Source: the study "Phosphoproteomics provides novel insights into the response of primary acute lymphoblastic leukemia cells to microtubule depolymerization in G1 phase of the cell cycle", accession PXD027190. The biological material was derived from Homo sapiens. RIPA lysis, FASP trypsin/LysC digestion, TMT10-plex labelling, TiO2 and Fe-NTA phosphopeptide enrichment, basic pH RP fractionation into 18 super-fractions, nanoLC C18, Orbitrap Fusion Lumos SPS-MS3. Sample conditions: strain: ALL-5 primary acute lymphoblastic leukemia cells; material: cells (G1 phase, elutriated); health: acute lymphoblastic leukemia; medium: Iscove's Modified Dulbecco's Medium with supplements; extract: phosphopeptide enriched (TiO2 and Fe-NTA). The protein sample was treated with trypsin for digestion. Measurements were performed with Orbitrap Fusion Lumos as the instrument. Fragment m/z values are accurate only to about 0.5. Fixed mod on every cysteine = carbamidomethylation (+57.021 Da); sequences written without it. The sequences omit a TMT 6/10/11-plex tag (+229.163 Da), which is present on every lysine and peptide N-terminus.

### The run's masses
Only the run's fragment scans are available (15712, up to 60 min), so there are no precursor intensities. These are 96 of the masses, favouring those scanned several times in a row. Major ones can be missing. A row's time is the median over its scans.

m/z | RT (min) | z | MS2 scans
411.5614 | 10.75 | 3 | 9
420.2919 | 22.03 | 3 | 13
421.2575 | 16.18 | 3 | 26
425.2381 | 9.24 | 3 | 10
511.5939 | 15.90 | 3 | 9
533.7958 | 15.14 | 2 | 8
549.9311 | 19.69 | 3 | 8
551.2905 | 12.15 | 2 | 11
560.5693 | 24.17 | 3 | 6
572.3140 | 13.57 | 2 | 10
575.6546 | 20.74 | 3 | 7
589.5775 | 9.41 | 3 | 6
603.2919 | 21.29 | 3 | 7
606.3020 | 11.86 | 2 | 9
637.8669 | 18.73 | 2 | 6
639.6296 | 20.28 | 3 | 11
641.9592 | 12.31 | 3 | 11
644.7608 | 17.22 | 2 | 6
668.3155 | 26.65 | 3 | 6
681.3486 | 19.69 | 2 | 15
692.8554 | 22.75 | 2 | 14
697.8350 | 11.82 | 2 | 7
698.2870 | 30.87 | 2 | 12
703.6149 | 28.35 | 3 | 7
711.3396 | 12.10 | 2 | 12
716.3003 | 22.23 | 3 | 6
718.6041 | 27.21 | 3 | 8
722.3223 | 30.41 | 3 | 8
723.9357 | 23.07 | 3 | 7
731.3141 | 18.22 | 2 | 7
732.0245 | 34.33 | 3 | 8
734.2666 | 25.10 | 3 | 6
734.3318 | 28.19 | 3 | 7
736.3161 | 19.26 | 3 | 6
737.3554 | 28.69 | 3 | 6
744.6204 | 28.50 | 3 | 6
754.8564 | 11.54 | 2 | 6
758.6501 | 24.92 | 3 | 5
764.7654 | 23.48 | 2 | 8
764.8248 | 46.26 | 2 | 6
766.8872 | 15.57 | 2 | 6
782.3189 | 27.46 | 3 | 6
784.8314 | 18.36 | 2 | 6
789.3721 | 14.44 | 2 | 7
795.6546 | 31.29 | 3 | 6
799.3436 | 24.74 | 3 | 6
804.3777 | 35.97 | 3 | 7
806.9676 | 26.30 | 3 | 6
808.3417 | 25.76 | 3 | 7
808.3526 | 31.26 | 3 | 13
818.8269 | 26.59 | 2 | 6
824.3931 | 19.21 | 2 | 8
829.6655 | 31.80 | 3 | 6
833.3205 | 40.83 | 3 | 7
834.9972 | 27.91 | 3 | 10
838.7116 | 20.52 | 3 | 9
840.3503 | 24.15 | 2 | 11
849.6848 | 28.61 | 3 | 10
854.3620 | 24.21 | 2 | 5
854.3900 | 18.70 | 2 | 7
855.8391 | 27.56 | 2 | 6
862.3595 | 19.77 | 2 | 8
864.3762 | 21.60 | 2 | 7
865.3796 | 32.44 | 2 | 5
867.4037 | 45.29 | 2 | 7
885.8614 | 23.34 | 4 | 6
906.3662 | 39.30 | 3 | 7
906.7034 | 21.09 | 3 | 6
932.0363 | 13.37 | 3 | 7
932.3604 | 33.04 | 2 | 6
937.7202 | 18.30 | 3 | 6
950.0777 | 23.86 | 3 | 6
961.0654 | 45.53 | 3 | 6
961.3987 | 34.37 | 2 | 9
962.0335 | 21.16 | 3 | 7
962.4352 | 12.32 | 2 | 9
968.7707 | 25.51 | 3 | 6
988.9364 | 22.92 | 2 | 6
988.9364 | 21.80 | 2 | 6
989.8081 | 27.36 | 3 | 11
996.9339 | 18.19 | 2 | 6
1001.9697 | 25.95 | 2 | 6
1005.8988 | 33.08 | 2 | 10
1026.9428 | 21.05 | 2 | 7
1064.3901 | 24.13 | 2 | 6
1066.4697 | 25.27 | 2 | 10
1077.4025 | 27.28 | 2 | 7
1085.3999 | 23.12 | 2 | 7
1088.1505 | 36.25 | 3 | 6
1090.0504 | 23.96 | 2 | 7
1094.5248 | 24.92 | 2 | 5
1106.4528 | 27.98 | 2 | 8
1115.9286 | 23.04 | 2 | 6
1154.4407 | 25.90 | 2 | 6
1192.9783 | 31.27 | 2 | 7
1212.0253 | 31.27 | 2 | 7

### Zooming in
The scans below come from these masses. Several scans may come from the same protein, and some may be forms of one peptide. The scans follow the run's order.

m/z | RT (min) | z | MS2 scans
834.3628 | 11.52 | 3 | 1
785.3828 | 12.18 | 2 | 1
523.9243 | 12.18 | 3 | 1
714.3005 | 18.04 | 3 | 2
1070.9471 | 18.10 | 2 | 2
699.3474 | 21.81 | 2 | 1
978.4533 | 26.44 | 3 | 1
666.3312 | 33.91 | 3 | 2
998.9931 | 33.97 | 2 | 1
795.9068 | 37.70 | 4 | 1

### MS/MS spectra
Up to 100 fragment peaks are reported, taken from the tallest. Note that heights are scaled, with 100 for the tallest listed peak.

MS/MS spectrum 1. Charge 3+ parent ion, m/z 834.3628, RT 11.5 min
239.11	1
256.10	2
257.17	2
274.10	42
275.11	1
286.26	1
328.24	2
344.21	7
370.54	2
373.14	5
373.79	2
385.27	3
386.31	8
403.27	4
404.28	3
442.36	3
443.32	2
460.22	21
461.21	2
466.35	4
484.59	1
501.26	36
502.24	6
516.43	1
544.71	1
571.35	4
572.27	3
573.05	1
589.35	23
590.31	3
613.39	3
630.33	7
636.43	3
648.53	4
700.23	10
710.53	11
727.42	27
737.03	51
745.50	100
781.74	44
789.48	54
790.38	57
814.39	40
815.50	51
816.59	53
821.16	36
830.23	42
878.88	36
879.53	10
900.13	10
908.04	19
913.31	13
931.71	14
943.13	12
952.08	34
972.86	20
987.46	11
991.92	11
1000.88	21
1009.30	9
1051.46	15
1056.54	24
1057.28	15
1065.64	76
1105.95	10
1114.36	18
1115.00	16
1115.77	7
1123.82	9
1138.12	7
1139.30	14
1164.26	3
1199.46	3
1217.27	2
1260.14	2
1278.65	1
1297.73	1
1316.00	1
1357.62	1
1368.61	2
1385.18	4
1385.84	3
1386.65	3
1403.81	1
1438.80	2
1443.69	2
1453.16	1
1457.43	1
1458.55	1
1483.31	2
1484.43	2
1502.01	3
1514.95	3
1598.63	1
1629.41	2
Peaks accounted for:
274.10	y2
403.27	y3
460.22	y4
589.35	y5
789.48	y7
878.88	y16++
501.26	b2
630.33	b3
745.50	b4
373.14	b4++
466.35	b6++
1164.26	b19++
256.10	y2-H2O
257.17	y2-NH3
385.27	y3-H2O
442.36	y4-H2O
571.35	y5-H2O
987.46	y9-H3PO4
636.43	y11-H3PO4++
1385.84	y13-H3PO4
737.03	y14-H3PO4++
830.23	y16-H3PO4++
952.08	y18-H3PO4++
991.92	y18-H2O++
1009.30	y19-H3PO4++
613.39	b3-NH3
727.42	b4-H2O
913.31	b6-H2O
908.04	b15-H3PO4++
972.86	b16-H3PO4++
1065.64	b18-H3PO4++
1000.88	y18++ or b17-H3PO4++
1114.36	b18++ or b9-H2O
461.21	y4 isotope
502.24	b2 isotope
590.31	y5 isotope
1386.65	y13-H3PO4 isotope
Plausible peptides:
1. RDEDGESGGQRS(+79.97)EAEEGEVR 0.55
2. RDEDGES(+79.97)GGQRSEAEEGEVR 0.45
These differ only in where the modification sits.

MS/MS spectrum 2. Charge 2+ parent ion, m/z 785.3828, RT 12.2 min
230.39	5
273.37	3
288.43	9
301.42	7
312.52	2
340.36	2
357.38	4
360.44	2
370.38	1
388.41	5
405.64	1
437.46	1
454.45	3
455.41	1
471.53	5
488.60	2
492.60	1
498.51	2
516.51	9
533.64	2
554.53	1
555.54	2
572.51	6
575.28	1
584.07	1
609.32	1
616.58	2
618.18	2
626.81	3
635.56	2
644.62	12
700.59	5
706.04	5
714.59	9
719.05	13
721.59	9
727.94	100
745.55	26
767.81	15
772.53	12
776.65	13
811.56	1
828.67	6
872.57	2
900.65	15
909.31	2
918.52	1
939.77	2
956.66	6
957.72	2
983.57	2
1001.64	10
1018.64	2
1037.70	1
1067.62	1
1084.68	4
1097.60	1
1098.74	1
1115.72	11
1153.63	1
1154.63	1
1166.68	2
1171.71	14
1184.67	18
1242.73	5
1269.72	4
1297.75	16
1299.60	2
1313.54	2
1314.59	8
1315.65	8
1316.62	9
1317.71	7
Peaks accounted for:
288.43	y2
1269.72	y10
301.42	b1
388.41	b2
516.51	b3
644.62	b4
772.53	b5
900.65	b6
1001.64	b7
1115.72	b8
357.38	y3-H3PO4
471.53	y4-H3PO4
572.51	y5-H3PO4
700.59	y6-H3PO4
828.67	y7-H3PO4
956.66	y8-H3PO4
1084.68	y9-H3PO4
1171.71	y10-H3PO4
1184.67	b9-H3PO4
1297.75	b10-H3PO4
273.37	a1
488.60	a3
616.58	a4
776.65	precursor-H2O++
957.72	y8-H3PO4 isotope
Plausible peptides:
1. ASQQQQTNS(+79.97)IR 0.99

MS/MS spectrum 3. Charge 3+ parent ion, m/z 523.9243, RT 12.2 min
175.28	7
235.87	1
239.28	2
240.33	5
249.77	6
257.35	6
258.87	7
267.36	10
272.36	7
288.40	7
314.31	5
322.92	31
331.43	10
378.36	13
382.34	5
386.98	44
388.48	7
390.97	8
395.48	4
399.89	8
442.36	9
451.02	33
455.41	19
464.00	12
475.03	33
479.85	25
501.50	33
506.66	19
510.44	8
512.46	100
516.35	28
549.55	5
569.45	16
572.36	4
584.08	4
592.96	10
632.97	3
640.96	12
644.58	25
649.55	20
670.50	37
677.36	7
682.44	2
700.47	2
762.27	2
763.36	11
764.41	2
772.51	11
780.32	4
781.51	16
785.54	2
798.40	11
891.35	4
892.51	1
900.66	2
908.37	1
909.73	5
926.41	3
Same neutral mass as scan 2, in a different charge state and at about the same time. Shared peaks include that scan's b2, b3, b4, b5, b6 and y2.
Peaks accounted for:
175.28	y1
288.40	y2
455.41	y3
569.45	y4
670.50	y5
798.40	y6
399.89	y6++
464.00	y7++
388.48	b2
516.35	b3
644.58	b4
322.92	b4++
772.51	b5
386.98	b5++
900.66	b6
451.02	b6++
501.50	b7++
700.47	y6-H3PO4
781.51	y6-NH3
390.97	y6-H2O++
549.55	b8-H2O++
592.96	b9-H3PO4++
632.97	b9-H2O++
649.55	b10-H3PO4++
Plausible peptides:
1. ASQQQQTNS(+79.97)IR 0.95

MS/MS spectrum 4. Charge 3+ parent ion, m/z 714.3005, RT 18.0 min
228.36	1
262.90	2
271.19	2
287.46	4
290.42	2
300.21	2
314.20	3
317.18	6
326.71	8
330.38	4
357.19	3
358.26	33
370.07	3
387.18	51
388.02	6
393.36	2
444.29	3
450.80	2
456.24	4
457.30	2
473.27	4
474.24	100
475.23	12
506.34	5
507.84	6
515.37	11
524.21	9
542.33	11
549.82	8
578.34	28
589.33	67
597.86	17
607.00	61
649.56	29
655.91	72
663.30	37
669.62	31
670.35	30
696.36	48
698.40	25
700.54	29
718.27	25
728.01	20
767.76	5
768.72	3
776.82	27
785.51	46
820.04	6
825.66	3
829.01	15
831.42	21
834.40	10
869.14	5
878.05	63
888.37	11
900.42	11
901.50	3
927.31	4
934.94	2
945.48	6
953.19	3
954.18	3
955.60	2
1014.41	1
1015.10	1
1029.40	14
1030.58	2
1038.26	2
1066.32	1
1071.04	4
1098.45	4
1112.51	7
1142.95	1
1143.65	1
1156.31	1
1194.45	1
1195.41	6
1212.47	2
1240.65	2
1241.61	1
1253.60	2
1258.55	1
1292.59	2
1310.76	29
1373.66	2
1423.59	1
Peaks accounted for:
387.18	y3
474.24	y4
589.33	y5
718.27	y6
831.42	y7
888.37	y8
945.48	y9
473.27	y9++
1112.51	y10
358.26	b2
542.33	b4
670.35	b5
900.42	b7
1029.40	b8
515.37	b8++
1253.60	b10
655.91	b11++
1423.59	b12
776.82	b13++
834.40	b14++
878.05	b15++
456.24	y4-H2O
1014.41	y10-H3PO4
507.84	y10-H3PO4++
1258.55	y12-H3PO4
1373.66	y13-H3PO4
1098.45	b9-H3PO4
549.82	b9-H3PO4++
578.34	b10-H3PO4++
1212.47	b11-H3PO4
607.00	b11-H3PO4++
663.30	b12-H3PO4++
728.01	b13-H3PO4++
829.01	b15-H3PO4++
934.94	b17-H3PO4++
785.51	b6 or b14-H3PO4++
388.02	y3 isotope
475.23	y4 isotope
901.50	b7 isotope
1030.58	b8 isotope
Plausible peptides:
1. GAPSQDDES(+79.97)GGIEDSPDR 0.99

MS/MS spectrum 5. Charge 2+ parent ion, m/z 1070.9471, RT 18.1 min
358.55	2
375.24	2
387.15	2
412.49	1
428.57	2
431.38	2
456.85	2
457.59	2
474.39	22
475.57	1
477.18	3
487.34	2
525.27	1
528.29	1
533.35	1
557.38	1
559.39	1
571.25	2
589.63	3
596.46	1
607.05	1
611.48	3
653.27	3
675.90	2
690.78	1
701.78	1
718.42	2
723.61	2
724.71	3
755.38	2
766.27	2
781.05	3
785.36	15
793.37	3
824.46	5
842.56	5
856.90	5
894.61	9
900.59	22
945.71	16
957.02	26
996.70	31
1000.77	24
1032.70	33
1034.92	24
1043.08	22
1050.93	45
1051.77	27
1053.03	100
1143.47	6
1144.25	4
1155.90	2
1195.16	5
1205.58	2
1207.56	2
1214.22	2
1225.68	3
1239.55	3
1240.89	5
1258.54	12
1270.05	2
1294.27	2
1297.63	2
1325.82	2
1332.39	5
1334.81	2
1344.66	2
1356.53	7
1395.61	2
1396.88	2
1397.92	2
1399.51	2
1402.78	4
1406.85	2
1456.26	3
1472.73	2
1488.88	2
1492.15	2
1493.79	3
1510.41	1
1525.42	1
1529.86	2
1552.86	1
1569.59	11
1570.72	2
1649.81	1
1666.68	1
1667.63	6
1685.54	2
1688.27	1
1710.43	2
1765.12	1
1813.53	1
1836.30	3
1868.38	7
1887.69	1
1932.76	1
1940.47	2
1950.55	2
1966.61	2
The same neutral mass as scan 4, in a different charge state and at about the same time. The peaks in common include that scan's b7, y3, y4 and y9.
Peaks accounted for:
387.15	y3
474.39	y4
945.71	y9
1356.53	y12
785.36	b6
900.59	b7
1667.63	b14
1143.47	y11-H3PO4
1258.54	y12-H3PO4
653.27	b5-NH3
1325.82	b12-H3PO4
1569.59	b14-H3PO4
1225.68	a10
1395.61	a12
475.57	y4 isotope
1570.72	b14-H3PO4 isotope
Plausible peptides:
1. GAPSQDDES(+79.97)GGIEDSPDR 0.99

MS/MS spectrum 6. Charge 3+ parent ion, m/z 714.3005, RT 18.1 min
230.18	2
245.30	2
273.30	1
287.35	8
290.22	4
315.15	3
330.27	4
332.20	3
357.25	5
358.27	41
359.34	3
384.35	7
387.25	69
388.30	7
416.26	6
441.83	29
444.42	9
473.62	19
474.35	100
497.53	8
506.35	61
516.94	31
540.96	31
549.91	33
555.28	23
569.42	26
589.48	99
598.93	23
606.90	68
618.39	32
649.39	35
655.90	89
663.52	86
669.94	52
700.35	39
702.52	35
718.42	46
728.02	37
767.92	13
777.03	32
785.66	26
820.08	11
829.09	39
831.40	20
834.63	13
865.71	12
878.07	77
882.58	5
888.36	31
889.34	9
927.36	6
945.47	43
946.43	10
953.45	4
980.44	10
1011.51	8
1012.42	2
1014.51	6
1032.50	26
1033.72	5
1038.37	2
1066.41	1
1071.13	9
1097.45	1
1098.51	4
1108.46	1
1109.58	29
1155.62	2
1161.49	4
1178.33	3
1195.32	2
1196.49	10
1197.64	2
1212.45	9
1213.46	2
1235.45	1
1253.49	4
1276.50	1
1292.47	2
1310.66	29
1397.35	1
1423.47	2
The same precursor as scan 4 and at about the same time. A modification may sit on another residue here, which would move the fragments between the two sites. Shared peaks include scan 4's y3, y4, y5, y6, y7, y8, y9 and y9++.
Peaks accounted for:
290.22	y2
387.25	y3
474.35	y4
589.48	y5
718.42	y6
831.40	y7
416.26	y7++
888.36	y8
945.47	y9
473.62	y9++
1032.50	y10
516.94	y10++
1161.49	y11
287.35	b1
358.27	b2
865.71	b6
980.44	b7
1109.58	b8
555.28	b8++
1196.49	b9
598.93	b9++
1253.49	b10
1310.66	b11
655.90	b11++
777.03	b13++
834.63	b14++
878.07	b15++
1014.51	y10-H2O
882.58	b7-H3PO4
441.83	b7-H3PO4++
1011.51	b8-H3PO4
1098.51	b9-H3PO4
549.91	b9-H3PO4++
1155.62	b10-H3PO4
618.39	b10-H2O++
606.90	b11-H3PO4++
663.52	b12-H3PO4++
728.02	b13-H3PO4++
767.92	b13-H2O++
785.66	b14-H3PO4++
829.09	b15-H3PO4++
330.27	a2
359.34	b2 isotope
388.30	y3 isotope
889.34	y8 isotope
946.43	y9 isotope
1012.42	b8-H3PO4 isotope
1197.64	b9 isotope
Plausible peptides:
1. GAPS(+79.97)QDDESGGIEDSPDR 0.99

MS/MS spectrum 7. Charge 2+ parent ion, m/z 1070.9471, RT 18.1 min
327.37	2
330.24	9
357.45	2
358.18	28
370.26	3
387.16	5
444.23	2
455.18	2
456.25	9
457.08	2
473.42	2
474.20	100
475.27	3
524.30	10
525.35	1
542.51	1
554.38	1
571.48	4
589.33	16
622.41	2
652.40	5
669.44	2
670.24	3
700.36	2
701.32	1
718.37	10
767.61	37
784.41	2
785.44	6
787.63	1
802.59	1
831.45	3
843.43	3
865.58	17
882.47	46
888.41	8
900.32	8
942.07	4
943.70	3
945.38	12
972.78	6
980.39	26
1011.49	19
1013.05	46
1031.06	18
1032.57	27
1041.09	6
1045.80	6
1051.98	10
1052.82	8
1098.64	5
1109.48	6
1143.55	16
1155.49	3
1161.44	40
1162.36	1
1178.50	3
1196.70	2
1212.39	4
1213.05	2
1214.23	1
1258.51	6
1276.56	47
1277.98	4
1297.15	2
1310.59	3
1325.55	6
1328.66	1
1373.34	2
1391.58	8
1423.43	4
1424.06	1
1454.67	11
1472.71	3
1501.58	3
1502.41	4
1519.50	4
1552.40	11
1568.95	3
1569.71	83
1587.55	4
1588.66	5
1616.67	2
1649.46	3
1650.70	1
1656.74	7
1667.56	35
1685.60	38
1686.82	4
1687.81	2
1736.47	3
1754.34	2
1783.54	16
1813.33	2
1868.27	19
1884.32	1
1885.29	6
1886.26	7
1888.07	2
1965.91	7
Same precursor as scan 5 and at about the same time. A modification may sit on another residue here, which would move the fragments between the two sites. Shared peaks include that scan's b14, y3, y4 and y9.
Peaks accounted for:
387.16	y3
474.20	y4
589.33	y5
718.37	y6
831.45	y7
888.41	y8
945.38	y9
1032.57	y10
1161.44	y11
1276.56	y12
1391.58	y13
1519.50	y14
1783.54	y16
358.18	b2
865.58	b6
980.39	b7
1109.48	b8
1310.59	b11
1423.43	b12
1552.40	b13
1667.56	b14
370.26	y3-NH3
456.25	y4-H2O
700.36	y6-H2O
1143.55	y11-H2O
1258.51	y12-H2O
1501.58	y14-H2O
1588.66	y15-H3PO4
1685.60	y16-H3PO4
843.43	y16-H3PO4++
524.30	b4-H3PO4
652.40	b5-H3PO4
767.61	b6-H3PO4
882.47	b7-H3PO4
1011.49	b8-H3PO4
1098.64	b9-H3PO4
1178.50	b9-H2O
1155.49	b10-H3PO4
1212.39	b11-H3PO4
1325.55	b12-H3PO4
1454.67	b13-H3PO4
1569.71	b14-H3PO4
1656.74	b15-H3PO4
330.24	a2
457.08	y4-H2O isotope
475.27	y4 isotope
525.35	b4-H3PO4 isotope
1162.36	y11 isotope
Plausible peptides:
1. GAPS(+79.97)QDDESGGIEDSPDR 0.99

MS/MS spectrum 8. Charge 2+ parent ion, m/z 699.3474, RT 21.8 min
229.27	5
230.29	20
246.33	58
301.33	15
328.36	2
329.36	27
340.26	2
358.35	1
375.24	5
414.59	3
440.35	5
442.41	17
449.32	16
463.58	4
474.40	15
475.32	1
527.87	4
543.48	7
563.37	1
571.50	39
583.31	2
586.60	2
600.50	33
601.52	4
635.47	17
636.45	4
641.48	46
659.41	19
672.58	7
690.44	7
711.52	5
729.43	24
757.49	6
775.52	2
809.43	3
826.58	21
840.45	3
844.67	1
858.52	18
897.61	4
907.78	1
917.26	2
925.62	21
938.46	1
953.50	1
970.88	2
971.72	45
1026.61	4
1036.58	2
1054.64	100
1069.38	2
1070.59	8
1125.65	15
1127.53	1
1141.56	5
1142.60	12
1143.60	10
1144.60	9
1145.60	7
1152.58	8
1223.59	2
Peaks accounted for:
246.33	y2
375.24	y3
474.40	y4
641.48	y5
329.36	b1
442.41	b2
571.50	b3
757.49	b5
1152.58	b8
1223.59	b9
229.27	y2-NH3
600.50	y6-H3PO4
729.43	y7-H3PO4
809.43	y7-H2O
858.52	y8-H3PO4
938.46	y8-H2O
971.72	y9-H3PO4
826.58	b6-H3PO4
925.62	b7-H3PO4
1054.64	b8-H3PO4
1125.65	b9-H3PO4
301.33	a1
672.58	a4
690.44	precursor-H2O++
475.32	y4 isotope
601.52	y6-H3PO4 isotope
Plausible peptides:
1. VLEEGS(+79.97)VEAR 0.99

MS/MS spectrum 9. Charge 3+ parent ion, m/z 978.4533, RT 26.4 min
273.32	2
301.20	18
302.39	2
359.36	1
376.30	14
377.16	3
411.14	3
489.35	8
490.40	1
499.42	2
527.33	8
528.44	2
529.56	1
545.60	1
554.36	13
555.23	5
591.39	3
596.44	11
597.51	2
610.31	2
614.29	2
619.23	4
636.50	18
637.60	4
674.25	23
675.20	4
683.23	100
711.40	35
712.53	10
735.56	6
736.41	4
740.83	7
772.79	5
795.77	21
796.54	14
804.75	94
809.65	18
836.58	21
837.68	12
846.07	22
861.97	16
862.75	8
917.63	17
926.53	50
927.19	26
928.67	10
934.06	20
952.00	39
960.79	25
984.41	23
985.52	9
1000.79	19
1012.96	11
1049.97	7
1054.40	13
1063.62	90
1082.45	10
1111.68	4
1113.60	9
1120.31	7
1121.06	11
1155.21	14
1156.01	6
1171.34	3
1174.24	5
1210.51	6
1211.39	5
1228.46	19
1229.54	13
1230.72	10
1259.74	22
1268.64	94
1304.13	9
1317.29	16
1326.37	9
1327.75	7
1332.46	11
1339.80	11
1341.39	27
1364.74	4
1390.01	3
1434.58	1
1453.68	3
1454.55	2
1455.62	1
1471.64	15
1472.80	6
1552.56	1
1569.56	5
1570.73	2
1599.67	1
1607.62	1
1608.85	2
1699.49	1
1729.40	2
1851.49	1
Peaks accounted for:
376.30	y1
489.35	y2
636.50	y3
735.56	y4
836.58	y5
952.00	y6
554.36	y7++
1364.74	y9
683.23	y9++
740.83	y10++
804.75	y11++
861.97	y12++
926.53	y13++
1012.96	y15++
1268.64	y19++
1317.29	y20++
301.20	b1
527.33	b3
614.29	b4
1082.45	b8
1326.37	b10
1569.56	b12
917.63	y13-H2O++
1111.68	y17-H3PO4++
1155.21	y18-H3PO4++
1259.74	y19-H2O++
596.44	b4-H2O
711.40	b5-H2O
1113.60	b9-H3PO4
1228.46	b10-H3PO4
1471.64	b12-H3PO4
1599.67	b13-H3PO4
1000.79	b16-H3PO4++
1174.24	b19-H3PO4++
273.32	a1
499.42	a3
846.07	y20-H3PO4+++ or y19+++
984.41	b8-H3PO4 or y14++
1054.40	y16-H3PO4++ or a8
377.16	y1 isotope
490.40	y2 isotope
528.44	b3 isotope
597.51	b4-H2O isotope
637.60	y3 isotope
712.53	b5-H2O isotope
837.68	y5 isotope
1229.54	b10-H3PO4 isotope
1472.80	b12-H3PO4 isotope
1570.73	b12 isotope
Plausible peptides:
1. APESDT(+79.97)GDEDQDQERDTVFLK 0.50
2. APES(+79.97)DTGDEDQDQERDTVFLK 0.50
These differ only in where the modification sits.

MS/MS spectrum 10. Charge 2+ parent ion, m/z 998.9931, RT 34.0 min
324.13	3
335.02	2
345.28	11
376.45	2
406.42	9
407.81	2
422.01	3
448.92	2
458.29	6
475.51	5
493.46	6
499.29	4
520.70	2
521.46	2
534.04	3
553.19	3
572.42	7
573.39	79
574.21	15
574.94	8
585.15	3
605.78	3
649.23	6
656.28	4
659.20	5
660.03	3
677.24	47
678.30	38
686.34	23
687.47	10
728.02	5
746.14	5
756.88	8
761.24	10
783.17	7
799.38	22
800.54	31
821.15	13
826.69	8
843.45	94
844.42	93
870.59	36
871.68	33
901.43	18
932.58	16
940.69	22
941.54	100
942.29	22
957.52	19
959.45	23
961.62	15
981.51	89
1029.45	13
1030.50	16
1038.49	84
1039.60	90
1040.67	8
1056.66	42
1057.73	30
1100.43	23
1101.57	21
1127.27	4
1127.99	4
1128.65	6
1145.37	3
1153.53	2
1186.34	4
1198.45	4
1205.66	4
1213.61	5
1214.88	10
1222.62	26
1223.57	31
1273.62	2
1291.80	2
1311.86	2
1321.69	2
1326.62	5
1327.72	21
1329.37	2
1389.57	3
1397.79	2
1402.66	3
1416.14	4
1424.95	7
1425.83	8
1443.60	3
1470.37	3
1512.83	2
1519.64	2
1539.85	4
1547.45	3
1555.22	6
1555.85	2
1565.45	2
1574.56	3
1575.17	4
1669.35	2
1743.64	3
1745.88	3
Peaks accounted for:
406.42	y4
493.46	y5
677.24	y7
941.54	y9
1198.45	y12
1539.85	y15
345.28	b1
458.29	b2
573.39	b3
686.34	b4
799.38	b5
870.59	b6
957.52	b7
1056.66	b8
1153.53	b9
843.45	y9-H3PO4
1029.45	y11-H3PO4
1100.43	y12-H3PO4
1213.61	y13-H3PO4
1326.62	y14-H3PO4
1222.62	b10-H3PO4
574.21	b3 isotope
687.47	b4 isotope
1057.73	b8 isotope
Plausible peptides:
1. DLDLLASVPS(+79.97)PSSSGSR 0.90
2. DLDLLASVPSPS(+79.97)SSGSR 0.05
These differ only in where the modification sits.

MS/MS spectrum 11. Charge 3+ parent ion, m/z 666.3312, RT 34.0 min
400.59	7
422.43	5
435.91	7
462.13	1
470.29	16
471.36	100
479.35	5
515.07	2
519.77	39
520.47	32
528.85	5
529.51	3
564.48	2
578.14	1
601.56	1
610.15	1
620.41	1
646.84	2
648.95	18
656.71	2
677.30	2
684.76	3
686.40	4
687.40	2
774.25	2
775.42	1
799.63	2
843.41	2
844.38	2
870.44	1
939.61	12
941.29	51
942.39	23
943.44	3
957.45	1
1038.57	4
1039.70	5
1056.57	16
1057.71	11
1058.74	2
The same neutral mass as scan 10, in a different charge state and at about the same time. The peaks in common include scan 10's b4, b8 and y9.
Peaks accounted for:
941.29	y9
471.36	y9++
686.40	b4
1056.57	b8
528.85	b8++
843.41	y9-H3PO4
939.61	b7-H2O
1038.57	b8-H2O
519.77	b8-H2O++
687.40	b4 isotope
942.39	y9 isotope
1057.71	b8 isotope
Plausible peptides:
1. DLDLLASVPS(+79.97)PSSSGSR 0.70
2. DLDLLASVPSPSSS(+79.97)GSR 0.05
3. DLDLLASVPSPSS(+79.97)SGSR 0.05
4. DLDLLASVPSPSSSGS(+79.97)R 0.05
5. none of these 0.15
These differ only in where the modification sits.

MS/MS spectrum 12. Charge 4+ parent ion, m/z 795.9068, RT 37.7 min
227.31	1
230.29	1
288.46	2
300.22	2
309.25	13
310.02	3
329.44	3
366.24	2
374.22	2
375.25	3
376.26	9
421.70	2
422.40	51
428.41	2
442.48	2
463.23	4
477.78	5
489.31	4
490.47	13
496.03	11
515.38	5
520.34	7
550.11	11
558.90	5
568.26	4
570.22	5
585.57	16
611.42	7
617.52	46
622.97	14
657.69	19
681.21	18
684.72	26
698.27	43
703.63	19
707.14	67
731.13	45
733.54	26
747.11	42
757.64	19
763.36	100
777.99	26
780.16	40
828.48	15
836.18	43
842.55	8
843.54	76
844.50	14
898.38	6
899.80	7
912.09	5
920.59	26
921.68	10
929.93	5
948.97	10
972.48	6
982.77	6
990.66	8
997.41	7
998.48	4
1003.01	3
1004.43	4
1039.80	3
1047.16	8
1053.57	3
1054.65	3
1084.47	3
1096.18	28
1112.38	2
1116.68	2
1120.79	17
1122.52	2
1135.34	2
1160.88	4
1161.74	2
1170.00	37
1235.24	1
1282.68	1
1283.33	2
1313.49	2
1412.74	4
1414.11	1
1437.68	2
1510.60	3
Peaks accounted for:
376.26	y1
463.23	y2
520.34	y3
617.52	y4
309.25	y4++
843.54	y6
422.40	y6++
990.66	y7
496.03	y7++
836.18	y13++
329.44	b1
428.41	b2
703.63	b5
1116.68	b10
982.77	b18++
1039.80	b19++
1170.00	b21++
948.97	y16-H3PO4++
657.69	b13-H3PO4++
1412.74	b14-H3PO4
747.11	b14-H2O++
1047.16	b20-H3PO4++
1120.79	b21-H3PO4++
1160.88	b21-H2O++
1096.18	b20++ or y19-H2O++
844.50	y6 isotope
Plausible peptides:
1. VVGSMPTAGSAGS(+79.97)VPENLNLFPEPGSK 0.85
2. VVGSMPTAGS(+79.97)AGSVPENLNLFPEPGSK 0.05
These differ only in where the modification sits.

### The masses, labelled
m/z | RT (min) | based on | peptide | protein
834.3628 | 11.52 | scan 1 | RDEDGESGGQRS(+79.97)EAEEGEVR (site uncertain) | EPB41L1
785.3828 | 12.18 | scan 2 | ASQQQQTNS(+79.97)IR | NBN
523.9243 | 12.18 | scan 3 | ASQQQQTNS(+79.97)IR | NBN
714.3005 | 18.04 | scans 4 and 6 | GAPSQDDES(+79.97)GGIEDSPDR | EPB41L1
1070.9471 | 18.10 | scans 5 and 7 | GAPS(+79.97)QDDESGGIEDSPDR | EPB41L1
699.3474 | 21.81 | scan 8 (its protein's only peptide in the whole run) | VLEEGS(+79.97)VEAR | CCDC124 (rests on one peptide)
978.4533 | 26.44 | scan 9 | APESDT(+79.97)GDEDQDQERDTVFLK (site uncertain) | EPB41L1
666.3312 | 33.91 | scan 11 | DLDLLASVPS(+79.97)PSSSGSR (site uncertain) | SMAP2
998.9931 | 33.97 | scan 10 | DLDLLASVPS(+79.97)PSSSGSR (site uncertain) | SMAP2
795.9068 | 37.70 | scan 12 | VVGSMPTAGSAGS(+79.97)VPENLNLFPEPGSK (site uncertain) | SMAP2

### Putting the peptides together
- Scans 1, 4, 5, 6, 7 and 9: 3 peptides of Band 4.1-like protein 1 (EPB41L1, Q9H4G0). These scans cover residues 455-474, 575-595 and 664-681 of its 881 residues.
- Scans 10, 11 and 12: 2 peptides of Stromal membrane-associated protein 2 (SMAP2, Q8WU79). These scans cover residues 210-226 and 228-254 of its 429 residues.